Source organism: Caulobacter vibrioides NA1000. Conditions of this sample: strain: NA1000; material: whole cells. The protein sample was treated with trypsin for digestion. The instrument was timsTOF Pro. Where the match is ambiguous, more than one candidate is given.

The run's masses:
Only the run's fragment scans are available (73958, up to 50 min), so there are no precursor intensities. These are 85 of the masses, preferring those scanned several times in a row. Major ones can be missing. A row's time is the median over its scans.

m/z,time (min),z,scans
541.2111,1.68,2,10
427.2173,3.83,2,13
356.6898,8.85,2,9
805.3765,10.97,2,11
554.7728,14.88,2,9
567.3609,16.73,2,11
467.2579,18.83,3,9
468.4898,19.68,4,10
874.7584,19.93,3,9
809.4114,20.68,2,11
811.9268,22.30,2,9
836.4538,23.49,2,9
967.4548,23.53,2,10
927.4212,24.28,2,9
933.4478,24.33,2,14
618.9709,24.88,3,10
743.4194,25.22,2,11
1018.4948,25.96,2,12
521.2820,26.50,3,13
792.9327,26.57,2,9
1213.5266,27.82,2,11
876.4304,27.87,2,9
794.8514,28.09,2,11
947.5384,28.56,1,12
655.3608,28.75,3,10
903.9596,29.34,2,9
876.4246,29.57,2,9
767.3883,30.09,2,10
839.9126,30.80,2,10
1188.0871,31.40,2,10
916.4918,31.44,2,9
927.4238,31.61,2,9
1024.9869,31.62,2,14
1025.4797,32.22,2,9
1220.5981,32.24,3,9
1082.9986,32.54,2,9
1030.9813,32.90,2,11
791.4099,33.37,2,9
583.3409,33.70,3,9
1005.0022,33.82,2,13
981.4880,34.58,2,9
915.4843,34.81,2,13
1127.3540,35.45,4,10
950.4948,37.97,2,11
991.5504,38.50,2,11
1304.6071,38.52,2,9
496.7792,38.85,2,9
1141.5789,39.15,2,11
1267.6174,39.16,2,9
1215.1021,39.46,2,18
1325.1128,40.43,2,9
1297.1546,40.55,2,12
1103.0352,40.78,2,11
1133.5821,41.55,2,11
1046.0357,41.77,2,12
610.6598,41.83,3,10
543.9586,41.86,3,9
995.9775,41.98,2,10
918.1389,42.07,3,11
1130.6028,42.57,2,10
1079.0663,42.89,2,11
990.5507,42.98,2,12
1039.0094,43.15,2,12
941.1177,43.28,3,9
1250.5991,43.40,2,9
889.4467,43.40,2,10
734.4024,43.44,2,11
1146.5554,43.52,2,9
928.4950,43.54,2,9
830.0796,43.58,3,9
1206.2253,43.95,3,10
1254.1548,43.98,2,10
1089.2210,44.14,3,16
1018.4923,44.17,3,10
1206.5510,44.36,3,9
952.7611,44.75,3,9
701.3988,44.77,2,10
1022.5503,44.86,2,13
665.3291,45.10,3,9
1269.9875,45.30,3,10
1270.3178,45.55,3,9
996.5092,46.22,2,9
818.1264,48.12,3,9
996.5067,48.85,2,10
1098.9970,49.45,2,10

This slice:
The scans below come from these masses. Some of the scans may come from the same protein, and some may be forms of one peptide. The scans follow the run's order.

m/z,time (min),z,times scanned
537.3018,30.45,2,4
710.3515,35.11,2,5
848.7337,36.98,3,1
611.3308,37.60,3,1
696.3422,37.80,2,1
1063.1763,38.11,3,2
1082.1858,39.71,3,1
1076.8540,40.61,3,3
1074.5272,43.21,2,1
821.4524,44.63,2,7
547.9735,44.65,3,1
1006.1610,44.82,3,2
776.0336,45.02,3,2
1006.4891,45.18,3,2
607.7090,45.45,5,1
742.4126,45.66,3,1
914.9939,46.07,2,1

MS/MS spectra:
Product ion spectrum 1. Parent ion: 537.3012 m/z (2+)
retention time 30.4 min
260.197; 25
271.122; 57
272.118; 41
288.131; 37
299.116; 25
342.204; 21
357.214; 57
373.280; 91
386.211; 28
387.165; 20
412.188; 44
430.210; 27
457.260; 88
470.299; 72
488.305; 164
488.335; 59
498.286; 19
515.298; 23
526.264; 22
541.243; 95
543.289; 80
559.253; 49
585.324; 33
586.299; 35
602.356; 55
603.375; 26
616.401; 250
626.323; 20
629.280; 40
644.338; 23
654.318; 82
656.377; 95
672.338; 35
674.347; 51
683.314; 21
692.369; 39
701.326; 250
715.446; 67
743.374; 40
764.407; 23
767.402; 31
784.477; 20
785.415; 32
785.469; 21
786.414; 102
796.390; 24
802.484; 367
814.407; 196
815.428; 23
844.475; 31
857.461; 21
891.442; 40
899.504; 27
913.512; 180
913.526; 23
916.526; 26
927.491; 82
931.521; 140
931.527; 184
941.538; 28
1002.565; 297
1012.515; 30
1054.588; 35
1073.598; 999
Peptide matches:
1. AAEWKDIIK, very high
Peak annotations: 260.197 = y2, 342.204 = internal-DII, 357.214 = internal-KDI, 373.280 = y3, 387.165 = internal-AEW, 430.210 = internal-WKD, 457.260 = y7-H2O²⁺, 470.299 = y4-H2O, 488.305 = y4, 543.289 = internal-WKDI, 559.253 = internal-EWKD, 586.299 = b5, 616.401 = y5, 683.314 = b6-H2O, 701.326 = b6, 784.477 = y6-H2O, 785.469 = y6-NH3, 786.414 = a7, 796.390 = b7-H2O, 802.484 = y6, 814.407 = b7, 899.504 = a8, 913.512 = y7-H2O, 927.491 = b8, 931.527 = y7, 1002.565 = y8, 1073.598 = precursor

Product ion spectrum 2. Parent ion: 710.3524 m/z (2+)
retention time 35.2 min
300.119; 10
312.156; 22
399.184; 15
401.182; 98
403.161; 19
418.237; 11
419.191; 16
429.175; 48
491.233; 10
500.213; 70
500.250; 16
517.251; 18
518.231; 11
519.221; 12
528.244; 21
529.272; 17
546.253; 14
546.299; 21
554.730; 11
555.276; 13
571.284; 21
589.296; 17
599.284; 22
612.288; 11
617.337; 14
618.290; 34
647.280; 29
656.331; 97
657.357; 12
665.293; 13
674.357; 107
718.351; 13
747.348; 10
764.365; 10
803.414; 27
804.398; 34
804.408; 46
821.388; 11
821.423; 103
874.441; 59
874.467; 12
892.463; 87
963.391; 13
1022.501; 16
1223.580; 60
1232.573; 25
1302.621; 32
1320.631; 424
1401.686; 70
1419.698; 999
Peptide matches: none found

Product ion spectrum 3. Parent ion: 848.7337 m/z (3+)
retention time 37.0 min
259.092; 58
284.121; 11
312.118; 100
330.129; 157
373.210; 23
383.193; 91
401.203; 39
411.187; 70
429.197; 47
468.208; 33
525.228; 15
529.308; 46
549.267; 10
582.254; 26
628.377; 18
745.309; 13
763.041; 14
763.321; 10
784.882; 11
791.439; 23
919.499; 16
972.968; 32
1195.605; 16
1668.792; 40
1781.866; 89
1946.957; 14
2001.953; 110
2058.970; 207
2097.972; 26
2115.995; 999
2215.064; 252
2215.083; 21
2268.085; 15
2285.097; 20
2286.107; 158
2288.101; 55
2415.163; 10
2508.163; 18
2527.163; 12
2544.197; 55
Peptide matches:
1. EEAVGGGYLTNEEFEQYVRPEK, very high
Peak annotations: 259.092 = b2, 312.118 = b3-H2O, 330.129 = b3, 373.210 = y3, 401.203 = a4, 411.187 = b4-H2O, 429.197 = b4, 468.208 = b5-H2O, 525.228 = b6-H2O, 529.308 = y4, 582.254 = b7-H2O, 628.377 = y5, 745.309 = b8-H2O, 763.321 = b8, 791.439 = y6, 919.499 = y7, 972.968 = y15²⁺, 1195.605 = y9, 1668.792 = y13, 1781.866 = y14, 2001.953 = y16, 2058.970 = y17, 2097.972 = y18-H2O, 2115.995 = y18, 2215.064 = y19, 2268.085 = y20-H2O, 2286.107 = y20, 2415.163 = y21, 2544.197 = precursor

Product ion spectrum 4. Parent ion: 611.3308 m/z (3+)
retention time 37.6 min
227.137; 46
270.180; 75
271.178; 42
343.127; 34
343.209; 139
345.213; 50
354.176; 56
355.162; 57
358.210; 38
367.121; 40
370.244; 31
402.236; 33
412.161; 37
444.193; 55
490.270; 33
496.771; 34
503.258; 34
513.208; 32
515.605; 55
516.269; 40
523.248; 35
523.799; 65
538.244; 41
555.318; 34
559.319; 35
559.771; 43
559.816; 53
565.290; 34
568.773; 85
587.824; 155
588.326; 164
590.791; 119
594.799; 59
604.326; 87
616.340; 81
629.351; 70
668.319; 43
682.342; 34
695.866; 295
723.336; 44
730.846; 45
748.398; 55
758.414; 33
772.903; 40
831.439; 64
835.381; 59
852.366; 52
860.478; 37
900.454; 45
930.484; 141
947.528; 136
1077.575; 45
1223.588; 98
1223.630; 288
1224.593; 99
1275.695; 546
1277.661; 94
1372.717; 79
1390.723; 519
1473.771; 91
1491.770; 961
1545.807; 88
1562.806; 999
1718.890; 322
Peptide matches:
1. LGVATDTGAVGFMIRPAR, very high
Peak annotations: 270.180 = b3, 343.209 = y3, 523.799 = y9²⁺, 559.319 = y10²⁺, 587.824 = y11²⁺, 588.326 = y11²⁺ isotope, 629.351 = y12-H2O²⁺, 695.866 = y13²⁺, 772.903 = y15-H2O²⁺, 831.439 = y16²⁺, 947.528 = y8, 1275.695 = y12, 1372.717 = y13-H2O, 1390.723 = y13, 1473.771 = y14-H2O, 1491.770 = y14, 1562.806 = y15, 1718.890 = y17

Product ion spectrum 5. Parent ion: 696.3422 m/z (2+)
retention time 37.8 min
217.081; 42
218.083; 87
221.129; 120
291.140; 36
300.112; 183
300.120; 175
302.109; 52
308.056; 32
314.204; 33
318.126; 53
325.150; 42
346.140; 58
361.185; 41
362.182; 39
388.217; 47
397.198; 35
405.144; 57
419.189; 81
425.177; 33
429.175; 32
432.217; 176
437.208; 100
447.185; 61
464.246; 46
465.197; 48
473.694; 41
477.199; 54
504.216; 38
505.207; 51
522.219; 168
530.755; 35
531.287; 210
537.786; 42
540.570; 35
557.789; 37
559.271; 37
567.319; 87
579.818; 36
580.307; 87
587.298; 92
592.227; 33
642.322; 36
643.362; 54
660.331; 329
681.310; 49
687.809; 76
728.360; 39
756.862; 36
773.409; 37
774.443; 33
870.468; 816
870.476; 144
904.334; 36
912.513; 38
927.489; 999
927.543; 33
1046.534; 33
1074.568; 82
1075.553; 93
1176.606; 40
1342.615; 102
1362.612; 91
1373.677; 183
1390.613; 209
Peptide matches:
1. TDTFGPIEVAADR, very high
Peak annotations: 217.081 = b2, 300.120 = b3-H2O, 318.126 = b3, 361.185 = y3, 432.217 = y4, 447.185 = b4-H2O, 464.246 = y9²⁺, 465.197 = b4, 504.216 = b5-H2O, 522.219 = b5, 531.287 = y5, 537.786 = y10²⁺, 642.322 = y6-H2O, 660.331 = y6, 773.409 = y7, 870.468 = y8, 927.489 = y9, 1074.568 = y10

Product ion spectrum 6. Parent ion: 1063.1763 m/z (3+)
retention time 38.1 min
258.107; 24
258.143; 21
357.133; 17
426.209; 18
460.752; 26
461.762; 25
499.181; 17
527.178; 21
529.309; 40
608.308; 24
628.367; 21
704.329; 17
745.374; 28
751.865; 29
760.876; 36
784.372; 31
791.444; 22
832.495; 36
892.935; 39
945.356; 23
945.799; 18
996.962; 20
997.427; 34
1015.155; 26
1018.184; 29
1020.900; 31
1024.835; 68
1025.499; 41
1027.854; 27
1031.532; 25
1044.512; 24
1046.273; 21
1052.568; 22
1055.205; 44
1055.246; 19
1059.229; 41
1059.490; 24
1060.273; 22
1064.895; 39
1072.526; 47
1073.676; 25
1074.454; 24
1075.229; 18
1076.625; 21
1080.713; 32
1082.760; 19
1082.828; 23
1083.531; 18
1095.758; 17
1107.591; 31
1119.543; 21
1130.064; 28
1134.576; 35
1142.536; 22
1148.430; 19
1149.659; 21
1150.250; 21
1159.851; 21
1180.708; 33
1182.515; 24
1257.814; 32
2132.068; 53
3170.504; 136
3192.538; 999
Peptide matches:
1. N[+0.9840]GTTLREEAVGGGYLTNEEFEQYVRPEK, low
Peak annotations: 258.143 = y2-H2O, 529.309 = y4, 751.865 = b15-NH3²⁺, 784.372 = y12²⁺, 791.444 = y6, 996.962 = b19²⁺, 1024.835 = y27³⁺, 1072.526 = b10

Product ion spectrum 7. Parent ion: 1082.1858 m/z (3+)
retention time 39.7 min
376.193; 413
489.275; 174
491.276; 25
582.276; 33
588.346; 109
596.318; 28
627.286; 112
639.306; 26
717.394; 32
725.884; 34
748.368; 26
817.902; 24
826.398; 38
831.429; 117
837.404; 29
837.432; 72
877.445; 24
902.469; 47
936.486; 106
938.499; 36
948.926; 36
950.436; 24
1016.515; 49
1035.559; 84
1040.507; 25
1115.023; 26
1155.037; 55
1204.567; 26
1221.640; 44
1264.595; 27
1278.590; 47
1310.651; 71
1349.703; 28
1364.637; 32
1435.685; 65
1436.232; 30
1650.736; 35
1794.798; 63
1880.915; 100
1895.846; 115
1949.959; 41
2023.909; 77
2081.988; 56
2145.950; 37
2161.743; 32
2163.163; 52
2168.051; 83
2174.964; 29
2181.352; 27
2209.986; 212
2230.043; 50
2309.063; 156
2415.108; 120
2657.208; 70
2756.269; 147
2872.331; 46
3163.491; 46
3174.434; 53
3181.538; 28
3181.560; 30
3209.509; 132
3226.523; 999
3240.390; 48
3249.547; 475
Peptide matches:
1. LNDHFPLVVWQTGSGTQSNM[+15.9949]NANEVISNR, very high
Peak annotations: 376.193 = y3, 489.275 = y4, 582.276 = y10²⁺, 588.346 = y5, 627.286 = b5, 639.306 = y11²⁺, 717.394 = y6, 725.884 = b12²⁺, 817.902 = b15-NH3²⁺, 831.429 = y7, 837.432 = b7, 902.469 = y8, 936.486 = b8, 1016.515 = y9, 1035.559 = b9, 1115.023 = b20²⁺, 1155.037 = y21²⁺, 1204.567 = y22²⁺, 1221.640 = b10, 1264.595 = b23²⁺, 1349.703 = b11, 1364.637 = y12, 1650.736 = y15, 1794.798 = y17, 1880.915 = b17, 1895.846 = y18, 1949.959 = b18-H2O, 2023.909 = y19, 2081.988 = b19, 2209.986 = y20, 2309.063 = y21, 2657.208 = b24, 2756.269 = b25

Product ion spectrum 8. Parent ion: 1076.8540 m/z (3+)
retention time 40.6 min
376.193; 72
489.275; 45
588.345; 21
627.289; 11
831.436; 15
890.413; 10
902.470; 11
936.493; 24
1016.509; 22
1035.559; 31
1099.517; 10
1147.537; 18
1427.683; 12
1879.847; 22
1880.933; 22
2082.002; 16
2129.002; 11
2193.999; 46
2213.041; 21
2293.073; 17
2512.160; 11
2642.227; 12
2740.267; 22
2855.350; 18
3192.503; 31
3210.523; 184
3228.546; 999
Relative to scan 7, the neutral mass is about 16.00 Da lighter. Recurring here: that scan's b17, b19, y3, y4, y5, y7, y8 and y9. Shifted by that mass: scan 7's b25 to 2740.267, y18 to 1879.847, y20 to 2193.999, y21 to 2293.073.
Peptide matches:
1. LNDHFPLVVWQTGSGTQSNMNANEVISNR, high
Peak annotations: 376.193 = y3, 489.275 = y4, 588.345 = y5, 627.289 = b5, 831.436 = y7, 902.470 = y8, 936.493 = b8, 1016.509 = y9, 1035.559 = b9, 1147.537 = y10, 1879.847 = y18, 1880.933 = b17, 2082.002 = b19, 2193.999 = y20, 2213.041 = b20, 2293.073 = y21, 2512.160 = b23, 2740.267 = b25, 3228.546 = precursor

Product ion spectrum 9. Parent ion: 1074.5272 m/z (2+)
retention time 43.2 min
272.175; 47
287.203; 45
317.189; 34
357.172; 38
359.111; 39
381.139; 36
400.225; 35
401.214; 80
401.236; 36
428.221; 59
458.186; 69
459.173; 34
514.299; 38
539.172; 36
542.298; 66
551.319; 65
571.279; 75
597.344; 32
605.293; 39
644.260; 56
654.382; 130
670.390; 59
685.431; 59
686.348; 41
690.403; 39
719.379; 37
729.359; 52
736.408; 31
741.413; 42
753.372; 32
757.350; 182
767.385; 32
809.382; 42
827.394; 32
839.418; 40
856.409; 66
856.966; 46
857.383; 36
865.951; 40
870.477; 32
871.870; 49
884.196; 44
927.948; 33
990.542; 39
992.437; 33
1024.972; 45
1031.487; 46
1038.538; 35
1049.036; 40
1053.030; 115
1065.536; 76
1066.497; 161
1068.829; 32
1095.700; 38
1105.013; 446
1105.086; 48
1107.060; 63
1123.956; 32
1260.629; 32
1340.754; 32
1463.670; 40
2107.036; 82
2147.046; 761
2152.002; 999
Peptide matches:
1. LVADAAISFTDN[+0.9840]C[+57.0215]VVGIEPR, very low
2. LVADAAISFTDNC[+57.0215]VVGIEPR as its M+1 isotope, very low
Either deamidation, or the instrument picked a heavier isotope.
Peak annotations (best match): 272.175 = y2, 401.214 = y3, 514.299 = y4, 654.382 = b7, 670.390 = y6, 741.413 = b8, 870.477 = b9-H2O, 1065.536 = precursor-H2O²⁺

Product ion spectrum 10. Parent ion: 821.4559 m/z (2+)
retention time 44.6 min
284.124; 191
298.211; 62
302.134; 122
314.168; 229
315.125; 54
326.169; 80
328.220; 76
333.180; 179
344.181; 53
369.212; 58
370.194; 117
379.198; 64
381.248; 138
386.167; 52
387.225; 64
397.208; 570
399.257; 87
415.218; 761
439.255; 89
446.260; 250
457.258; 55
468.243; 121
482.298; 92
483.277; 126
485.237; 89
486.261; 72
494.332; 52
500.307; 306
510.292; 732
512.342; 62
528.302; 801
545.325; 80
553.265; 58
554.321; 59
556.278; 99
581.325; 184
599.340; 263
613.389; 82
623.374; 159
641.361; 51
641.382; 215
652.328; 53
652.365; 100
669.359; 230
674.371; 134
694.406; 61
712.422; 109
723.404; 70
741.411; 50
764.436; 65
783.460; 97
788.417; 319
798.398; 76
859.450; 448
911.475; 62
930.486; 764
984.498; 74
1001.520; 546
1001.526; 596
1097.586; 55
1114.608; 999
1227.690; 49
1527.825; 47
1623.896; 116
Peptide matches:
1. IAETIIAAANEVIEGK, very high
Peak annotations: 284.124 = internal-AET-H2O, 298.211 = internal-IIA, 302.134 = internal-AET, 314.168 = b3, 326.169 = internal-ETI-H2O, 328.220 = internal-TII, 333.180 = y3, 344.181 = internal-ETI, 386.167 = internal-AANE, 387.225 = a4, 397.208 = b4-H2O, 399.257 = internal-TIIA, 415.218 = b4, 446.260 = y4, 500.307 = a5, 510.292 = b5-H2O, 528.302 = b5, 545.325 = y5, 613.389 = a6, 623.374 = b6-H2O, 641.382 = b6, 674.371 = y6, 694.406 = b7-H2O, 712.422 = b7, 783.460 = b8, 788.417 = y7, 859.450 = y8, 930.486 = y9, 984.498 = y10-NH3, 1001.526 = y10, 1097.586 = b11, 1114.608 = y11, 1227.690 = y12

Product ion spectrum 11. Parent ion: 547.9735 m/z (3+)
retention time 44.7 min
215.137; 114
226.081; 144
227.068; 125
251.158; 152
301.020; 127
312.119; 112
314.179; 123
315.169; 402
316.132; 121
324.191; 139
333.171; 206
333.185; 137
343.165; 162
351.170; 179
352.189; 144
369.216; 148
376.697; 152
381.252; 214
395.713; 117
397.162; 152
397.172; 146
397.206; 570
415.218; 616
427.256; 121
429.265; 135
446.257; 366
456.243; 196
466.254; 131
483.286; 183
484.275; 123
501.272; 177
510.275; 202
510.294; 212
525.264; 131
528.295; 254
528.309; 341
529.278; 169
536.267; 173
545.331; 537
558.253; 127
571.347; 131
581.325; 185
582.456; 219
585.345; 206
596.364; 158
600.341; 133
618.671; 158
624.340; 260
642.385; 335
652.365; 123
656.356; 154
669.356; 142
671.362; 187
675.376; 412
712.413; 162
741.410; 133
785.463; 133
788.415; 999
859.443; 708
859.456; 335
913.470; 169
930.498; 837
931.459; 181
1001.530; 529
Same neutral mass as scan 10, in a different charge state and at about the same time. Shared peaks include scan 10's b7, y3, y4, y5, y7, y8, y9 and y10.
Peptide matches:
1. IAETIIAAANEVIEGK, very high
Peak annotations: 215.137 = internal-TI, 315.169 = y3-H2O, 333.171 = y3, 397.206 = b4-H2O, 415.218 = b4, 446.257 = y4, 456.243 = internal-NEVI, 501.272 = y10²⁺, 510.294 = b5-H2O, 528.309 = b5, 545.331 = y5, 656.356 = y6-H2O, 712.413 = b7, 788.415 = y7, 859.456 = y8, 913.470 = y9-NH3, 930.498 = y9, 1001.530 = y10

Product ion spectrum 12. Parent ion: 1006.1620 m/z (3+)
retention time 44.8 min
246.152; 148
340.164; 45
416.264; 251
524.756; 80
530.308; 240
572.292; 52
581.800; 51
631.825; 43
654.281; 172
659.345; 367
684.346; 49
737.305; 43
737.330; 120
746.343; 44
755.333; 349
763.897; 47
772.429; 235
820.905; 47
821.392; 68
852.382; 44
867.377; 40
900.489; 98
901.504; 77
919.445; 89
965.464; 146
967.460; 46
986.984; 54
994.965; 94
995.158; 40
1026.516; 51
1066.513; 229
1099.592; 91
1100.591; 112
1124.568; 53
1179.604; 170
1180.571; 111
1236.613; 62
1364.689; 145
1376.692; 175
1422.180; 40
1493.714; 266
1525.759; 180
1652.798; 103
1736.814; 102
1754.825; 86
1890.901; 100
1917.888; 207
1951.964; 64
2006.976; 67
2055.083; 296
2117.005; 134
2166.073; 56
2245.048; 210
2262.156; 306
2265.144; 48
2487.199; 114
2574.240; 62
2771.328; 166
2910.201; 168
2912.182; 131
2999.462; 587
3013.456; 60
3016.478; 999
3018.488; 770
Peptide matches:
1. THTQDATPLTLGQEFGGYAQQIENGIAR, very high
Peak annotations: 246.152 = y2, 340.164 = b3, 416.264 = y4, 524.756 = b10-H2O²⁺, 530.308 = y5, 581.800 = b11-NH3²⁺, 631.825 = y11²⁺, 654.281 = b6, 659.345 = y6, 737.330 = b7-H2O, 755.333 = b7, 772.429 = y7, 820.905 = b15²⁺, 852.382 = b8, 900.489 = y8, 919.445 = y17²⁺, 965.464 = b9, 967.460 = y18-NH3²⁺, 994.965 = b19²⁺, 1026.516 = y19²⁺, 1066.513 = b10, 1099.592 = y10, 1100.591 = y10 isotope, 1179.604 = b11, 1236.613 = b12, 1364.689 = b13, 1376.692 = y13, 1493.714 = b14, 1652.798 = y15, 1736.814 = b17-H2O, 1754.825 = b17, 1917.888 = b18, 2117.005 = b20, 2245.048 = b21, 2262.156 = y21, 2487.199 = b23, 2771.328 = b26, 3016.478 = precursor

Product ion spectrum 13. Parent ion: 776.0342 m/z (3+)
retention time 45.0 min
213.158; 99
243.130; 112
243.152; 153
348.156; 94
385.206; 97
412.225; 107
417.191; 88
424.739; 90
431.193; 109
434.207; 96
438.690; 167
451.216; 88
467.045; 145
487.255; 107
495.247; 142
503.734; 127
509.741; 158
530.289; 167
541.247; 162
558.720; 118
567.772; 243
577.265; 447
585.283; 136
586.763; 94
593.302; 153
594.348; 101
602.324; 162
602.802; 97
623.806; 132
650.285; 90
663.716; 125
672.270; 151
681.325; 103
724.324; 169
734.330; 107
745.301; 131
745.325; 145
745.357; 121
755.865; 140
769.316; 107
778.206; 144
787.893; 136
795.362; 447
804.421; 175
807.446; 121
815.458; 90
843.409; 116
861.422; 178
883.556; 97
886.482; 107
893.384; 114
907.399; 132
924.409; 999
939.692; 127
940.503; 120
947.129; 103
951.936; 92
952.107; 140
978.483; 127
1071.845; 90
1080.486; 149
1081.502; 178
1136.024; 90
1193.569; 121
Peptide matches:
1. GSDRAEEFLQLGVEAFETGDR, high
Peak annotations: 348.156 = internal-EAF, 431.193 = y4-NH3, 503.734 = y9-NH3²⁺, 577.265 = y5, 623.806 = b11²⁺, 724.324 = y6, 745.301 = b7, 795.362 = y7, 924.409 = y8, 1080.486 = y10, 1193.569 = y11

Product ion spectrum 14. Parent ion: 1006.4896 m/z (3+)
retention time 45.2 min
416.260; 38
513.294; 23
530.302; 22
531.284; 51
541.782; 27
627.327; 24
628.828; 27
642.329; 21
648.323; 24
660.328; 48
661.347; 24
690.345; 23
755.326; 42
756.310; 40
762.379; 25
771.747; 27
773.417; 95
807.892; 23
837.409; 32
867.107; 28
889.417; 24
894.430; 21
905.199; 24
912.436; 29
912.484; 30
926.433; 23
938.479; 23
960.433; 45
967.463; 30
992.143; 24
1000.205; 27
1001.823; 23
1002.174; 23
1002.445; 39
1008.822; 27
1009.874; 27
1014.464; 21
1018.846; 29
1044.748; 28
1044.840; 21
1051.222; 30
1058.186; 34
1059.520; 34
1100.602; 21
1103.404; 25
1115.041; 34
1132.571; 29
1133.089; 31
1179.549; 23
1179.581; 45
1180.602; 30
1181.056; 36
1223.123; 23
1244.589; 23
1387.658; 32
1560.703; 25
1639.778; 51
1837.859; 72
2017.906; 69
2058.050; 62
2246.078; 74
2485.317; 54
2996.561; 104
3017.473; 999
Against scan 12, this peptide measures about 0.98 Da heavier. Shared peaks include scan 12's b7, b11 and y4. Moved by the same mass: that scan's y5 to 531.284, y6 to 660.328, y7 to 773.417.
Peptide matches:
1. THTQDATPLTLGQEFGGYAQQIEN[+0.9840]GIAR, low
Peak annotations: 416.260 = y4, 531.284 = y5, 541.782 = y10-H2O²⁺, 660.328 = y6, 755.326 = b7, 773.417 = y7, 967.463 = y18-H2O²⁺, 1179.581 = b11, 2246.078 = y21-NH3

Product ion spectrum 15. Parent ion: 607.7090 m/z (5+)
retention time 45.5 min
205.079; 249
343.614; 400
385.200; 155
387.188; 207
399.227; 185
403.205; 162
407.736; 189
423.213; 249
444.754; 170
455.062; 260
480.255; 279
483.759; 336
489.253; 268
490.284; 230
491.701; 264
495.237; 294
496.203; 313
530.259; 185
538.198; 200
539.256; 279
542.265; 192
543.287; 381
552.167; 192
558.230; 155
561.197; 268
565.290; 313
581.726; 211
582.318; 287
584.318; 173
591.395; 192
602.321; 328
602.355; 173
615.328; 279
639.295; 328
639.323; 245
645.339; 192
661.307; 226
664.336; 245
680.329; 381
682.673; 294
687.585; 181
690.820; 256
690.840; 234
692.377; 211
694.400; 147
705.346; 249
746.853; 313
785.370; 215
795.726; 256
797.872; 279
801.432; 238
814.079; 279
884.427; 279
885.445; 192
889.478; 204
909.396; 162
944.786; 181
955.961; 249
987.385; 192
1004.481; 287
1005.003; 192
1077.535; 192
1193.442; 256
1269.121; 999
Peptide matches:
1. VVGLEPGEFVHTFGDAHLYLNHLDQAR, high
Peak annotations: 483.759 = y8²⁺, 565.290 = y9²⁺, 584.318 = y5-H2O, 602.321 = y5, 814.079 = y21³⁺, 885.445 = y15²⁺, 1004.481 = y17²⁺, 1269.121 = y22²⁺

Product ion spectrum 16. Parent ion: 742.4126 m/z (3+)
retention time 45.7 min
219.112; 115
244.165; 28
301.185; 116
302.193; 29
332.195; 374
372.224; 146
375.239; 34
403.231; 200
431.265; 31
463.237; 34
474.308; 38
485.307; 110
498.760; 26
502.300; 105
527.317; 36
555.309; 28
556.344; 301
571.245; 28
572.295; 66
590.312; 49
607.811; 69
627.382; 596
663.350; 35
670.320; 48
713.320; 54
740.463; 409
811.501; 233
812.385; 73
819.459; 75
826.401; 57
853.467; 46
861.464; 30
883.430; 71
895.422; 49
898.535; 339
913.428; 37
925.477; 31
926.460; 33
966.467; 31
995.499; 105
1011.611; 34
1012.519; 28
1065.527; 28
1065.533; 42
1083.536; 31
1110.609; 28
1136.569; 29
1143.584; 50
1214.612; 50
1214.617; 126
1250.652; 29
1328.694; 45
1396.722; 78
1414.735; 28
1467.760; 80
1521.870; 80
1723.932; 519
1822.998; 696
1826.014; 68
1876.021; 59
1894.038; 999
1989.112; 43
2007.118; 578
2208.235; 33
Peptide matches:
1. AFLAVSDRPDAALSAIAALAGPK, very high
Peak annotations: 219.112 = b2, 244.165 = y2, 301.185 = y3, 332.195 = b3, 372.224 = y4, 375.239 = a4, 403.231 = b4, 431.265 = internal-FLAV, 474.308 = a5, 485.307 = y5, 502.300 = b5, 556.344 = y6, 572.295 = b11²⁺, 607.811 = b12²⁺, 627.382 = y7, 740.463 = y8, 811.501 = y9, 853.467 = y18-H2O²⁺, 898.535 = y10, 1011.611 = y11, 1143.584 = b11, 1214.617 = b12, 1396.722 = b14-H2O, 1414.735 = b14, 1467.760 = b15-H2O, 1521.870 = y16, 1723.932 = y18, 1822.998 = y19, 1876.021 = y20-H2O, 1894.038 = y20, 1989.112 = y21-H2O, 2007.118 = y21

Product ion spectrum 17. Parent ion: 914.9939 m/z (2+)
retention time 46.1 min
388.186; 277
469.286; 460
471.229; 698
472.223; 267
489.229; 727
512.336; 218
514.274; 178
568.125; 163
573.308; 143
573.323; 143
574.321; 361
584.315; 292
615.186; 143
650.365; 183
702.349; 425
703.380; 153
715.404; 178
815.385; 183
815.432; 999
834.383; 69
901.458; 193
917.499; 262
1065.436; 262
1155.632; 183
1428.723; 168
Peptide matches:
1. [-17.0265]-QYLTLLADILENGVQR, high
Peak annotations: 388.186 = b3, 471.229 = b4-H2O, 489.229 = b4, 573.308 = y5, 584.315 = b5-H2O, 702.349 = y6, 715.404 = b6, 815.432 = y7, 901.458 = b8

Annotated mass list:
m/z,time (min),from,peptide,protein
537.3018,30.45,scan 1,AAEWKDIIK,fumC
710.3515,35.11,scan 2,no label,-
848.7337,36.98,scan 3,EEAVGGGYLTNEEFEQYVRPEK,fumC
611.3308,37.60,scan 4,LGVATDTGAVGFMIRPAR,ATP phosphoribosyltransferase regulatory subunit (A0A0H3CDV1)
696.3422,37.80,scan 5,TDTFGPIEVAADR,fumC
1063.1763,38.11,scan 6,N[+0.9840]GTTLREEAVGGGYLTNEEFEQYVRPEK (only a guess),"fumC, if the peptide is right"
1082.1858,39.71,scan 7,LNDHFPLVVWQTGSGTQSNM[+15.9949]NANEVISNR,fumC
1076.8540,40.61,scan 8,LNDHFPLVVWQTGSGTQSNMNANEVISNR,fumC
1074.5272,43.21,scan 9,LVADAAISFTDN[+0.9840]C[+57.0215]VVGIEPR (only a guess),"fumC, if the peptide is right"
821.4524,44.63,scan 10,IAETIIAAANEVIEGK,fumC
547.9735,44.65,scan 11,IAETIIAAANEVIEGK,fumC
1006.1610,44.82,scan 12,THTQDATPLTLGQEFGGYAQQIENGIAR,fumC
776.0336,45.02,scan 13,GSDRAEEFLQLGVEAFETGDR,ATP phosphoribosyltransferase regulatory subunit (A0A0H3CDV1)
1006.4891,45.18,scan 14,THTQDATPLTLGQEFGGYAQQIEN[+0.9840]GIAR (uncertain),"fumC, if the peptide is right"
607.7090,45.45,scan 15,VVGLEPGEFVHTFGDAHLYLNHLDQAR,thyA
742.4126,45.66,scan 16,AFLAVSDRPDAALSAIAALAGPK,ATP phosphoribosyltransferase regulatory subunit (A0A0H3CDV1)
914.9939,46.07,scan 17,[-17.0265]-QYLTLLADILENGVQR,thyA

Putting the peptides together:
- Scans 1, 3, 5, 7, 8, 10, 11 and 12: 6 peptides of Fumarate hydratase class II (fumC, Q9A6I5). These scans cover residues 8-20, 69-113, 175-183, 187-214 and 437-458 of its 463 residues. Scans 6, 9 and 14 may belong here too.
- Scans 4, 13 and 16: 3 peptides of ATP phosphoribosyltransferase regulatory subunit (CCNA_03627, A0A0H3CDV1). These scans cover residues 108-128, 268-290 and 362-379 of its 386 residues.
- Scans 15 and 17: 2 peptides of Thymidylate synthase (thyA, Q9A6H0). These scans cover residues 19-34 and 207-233 of its 279 residues.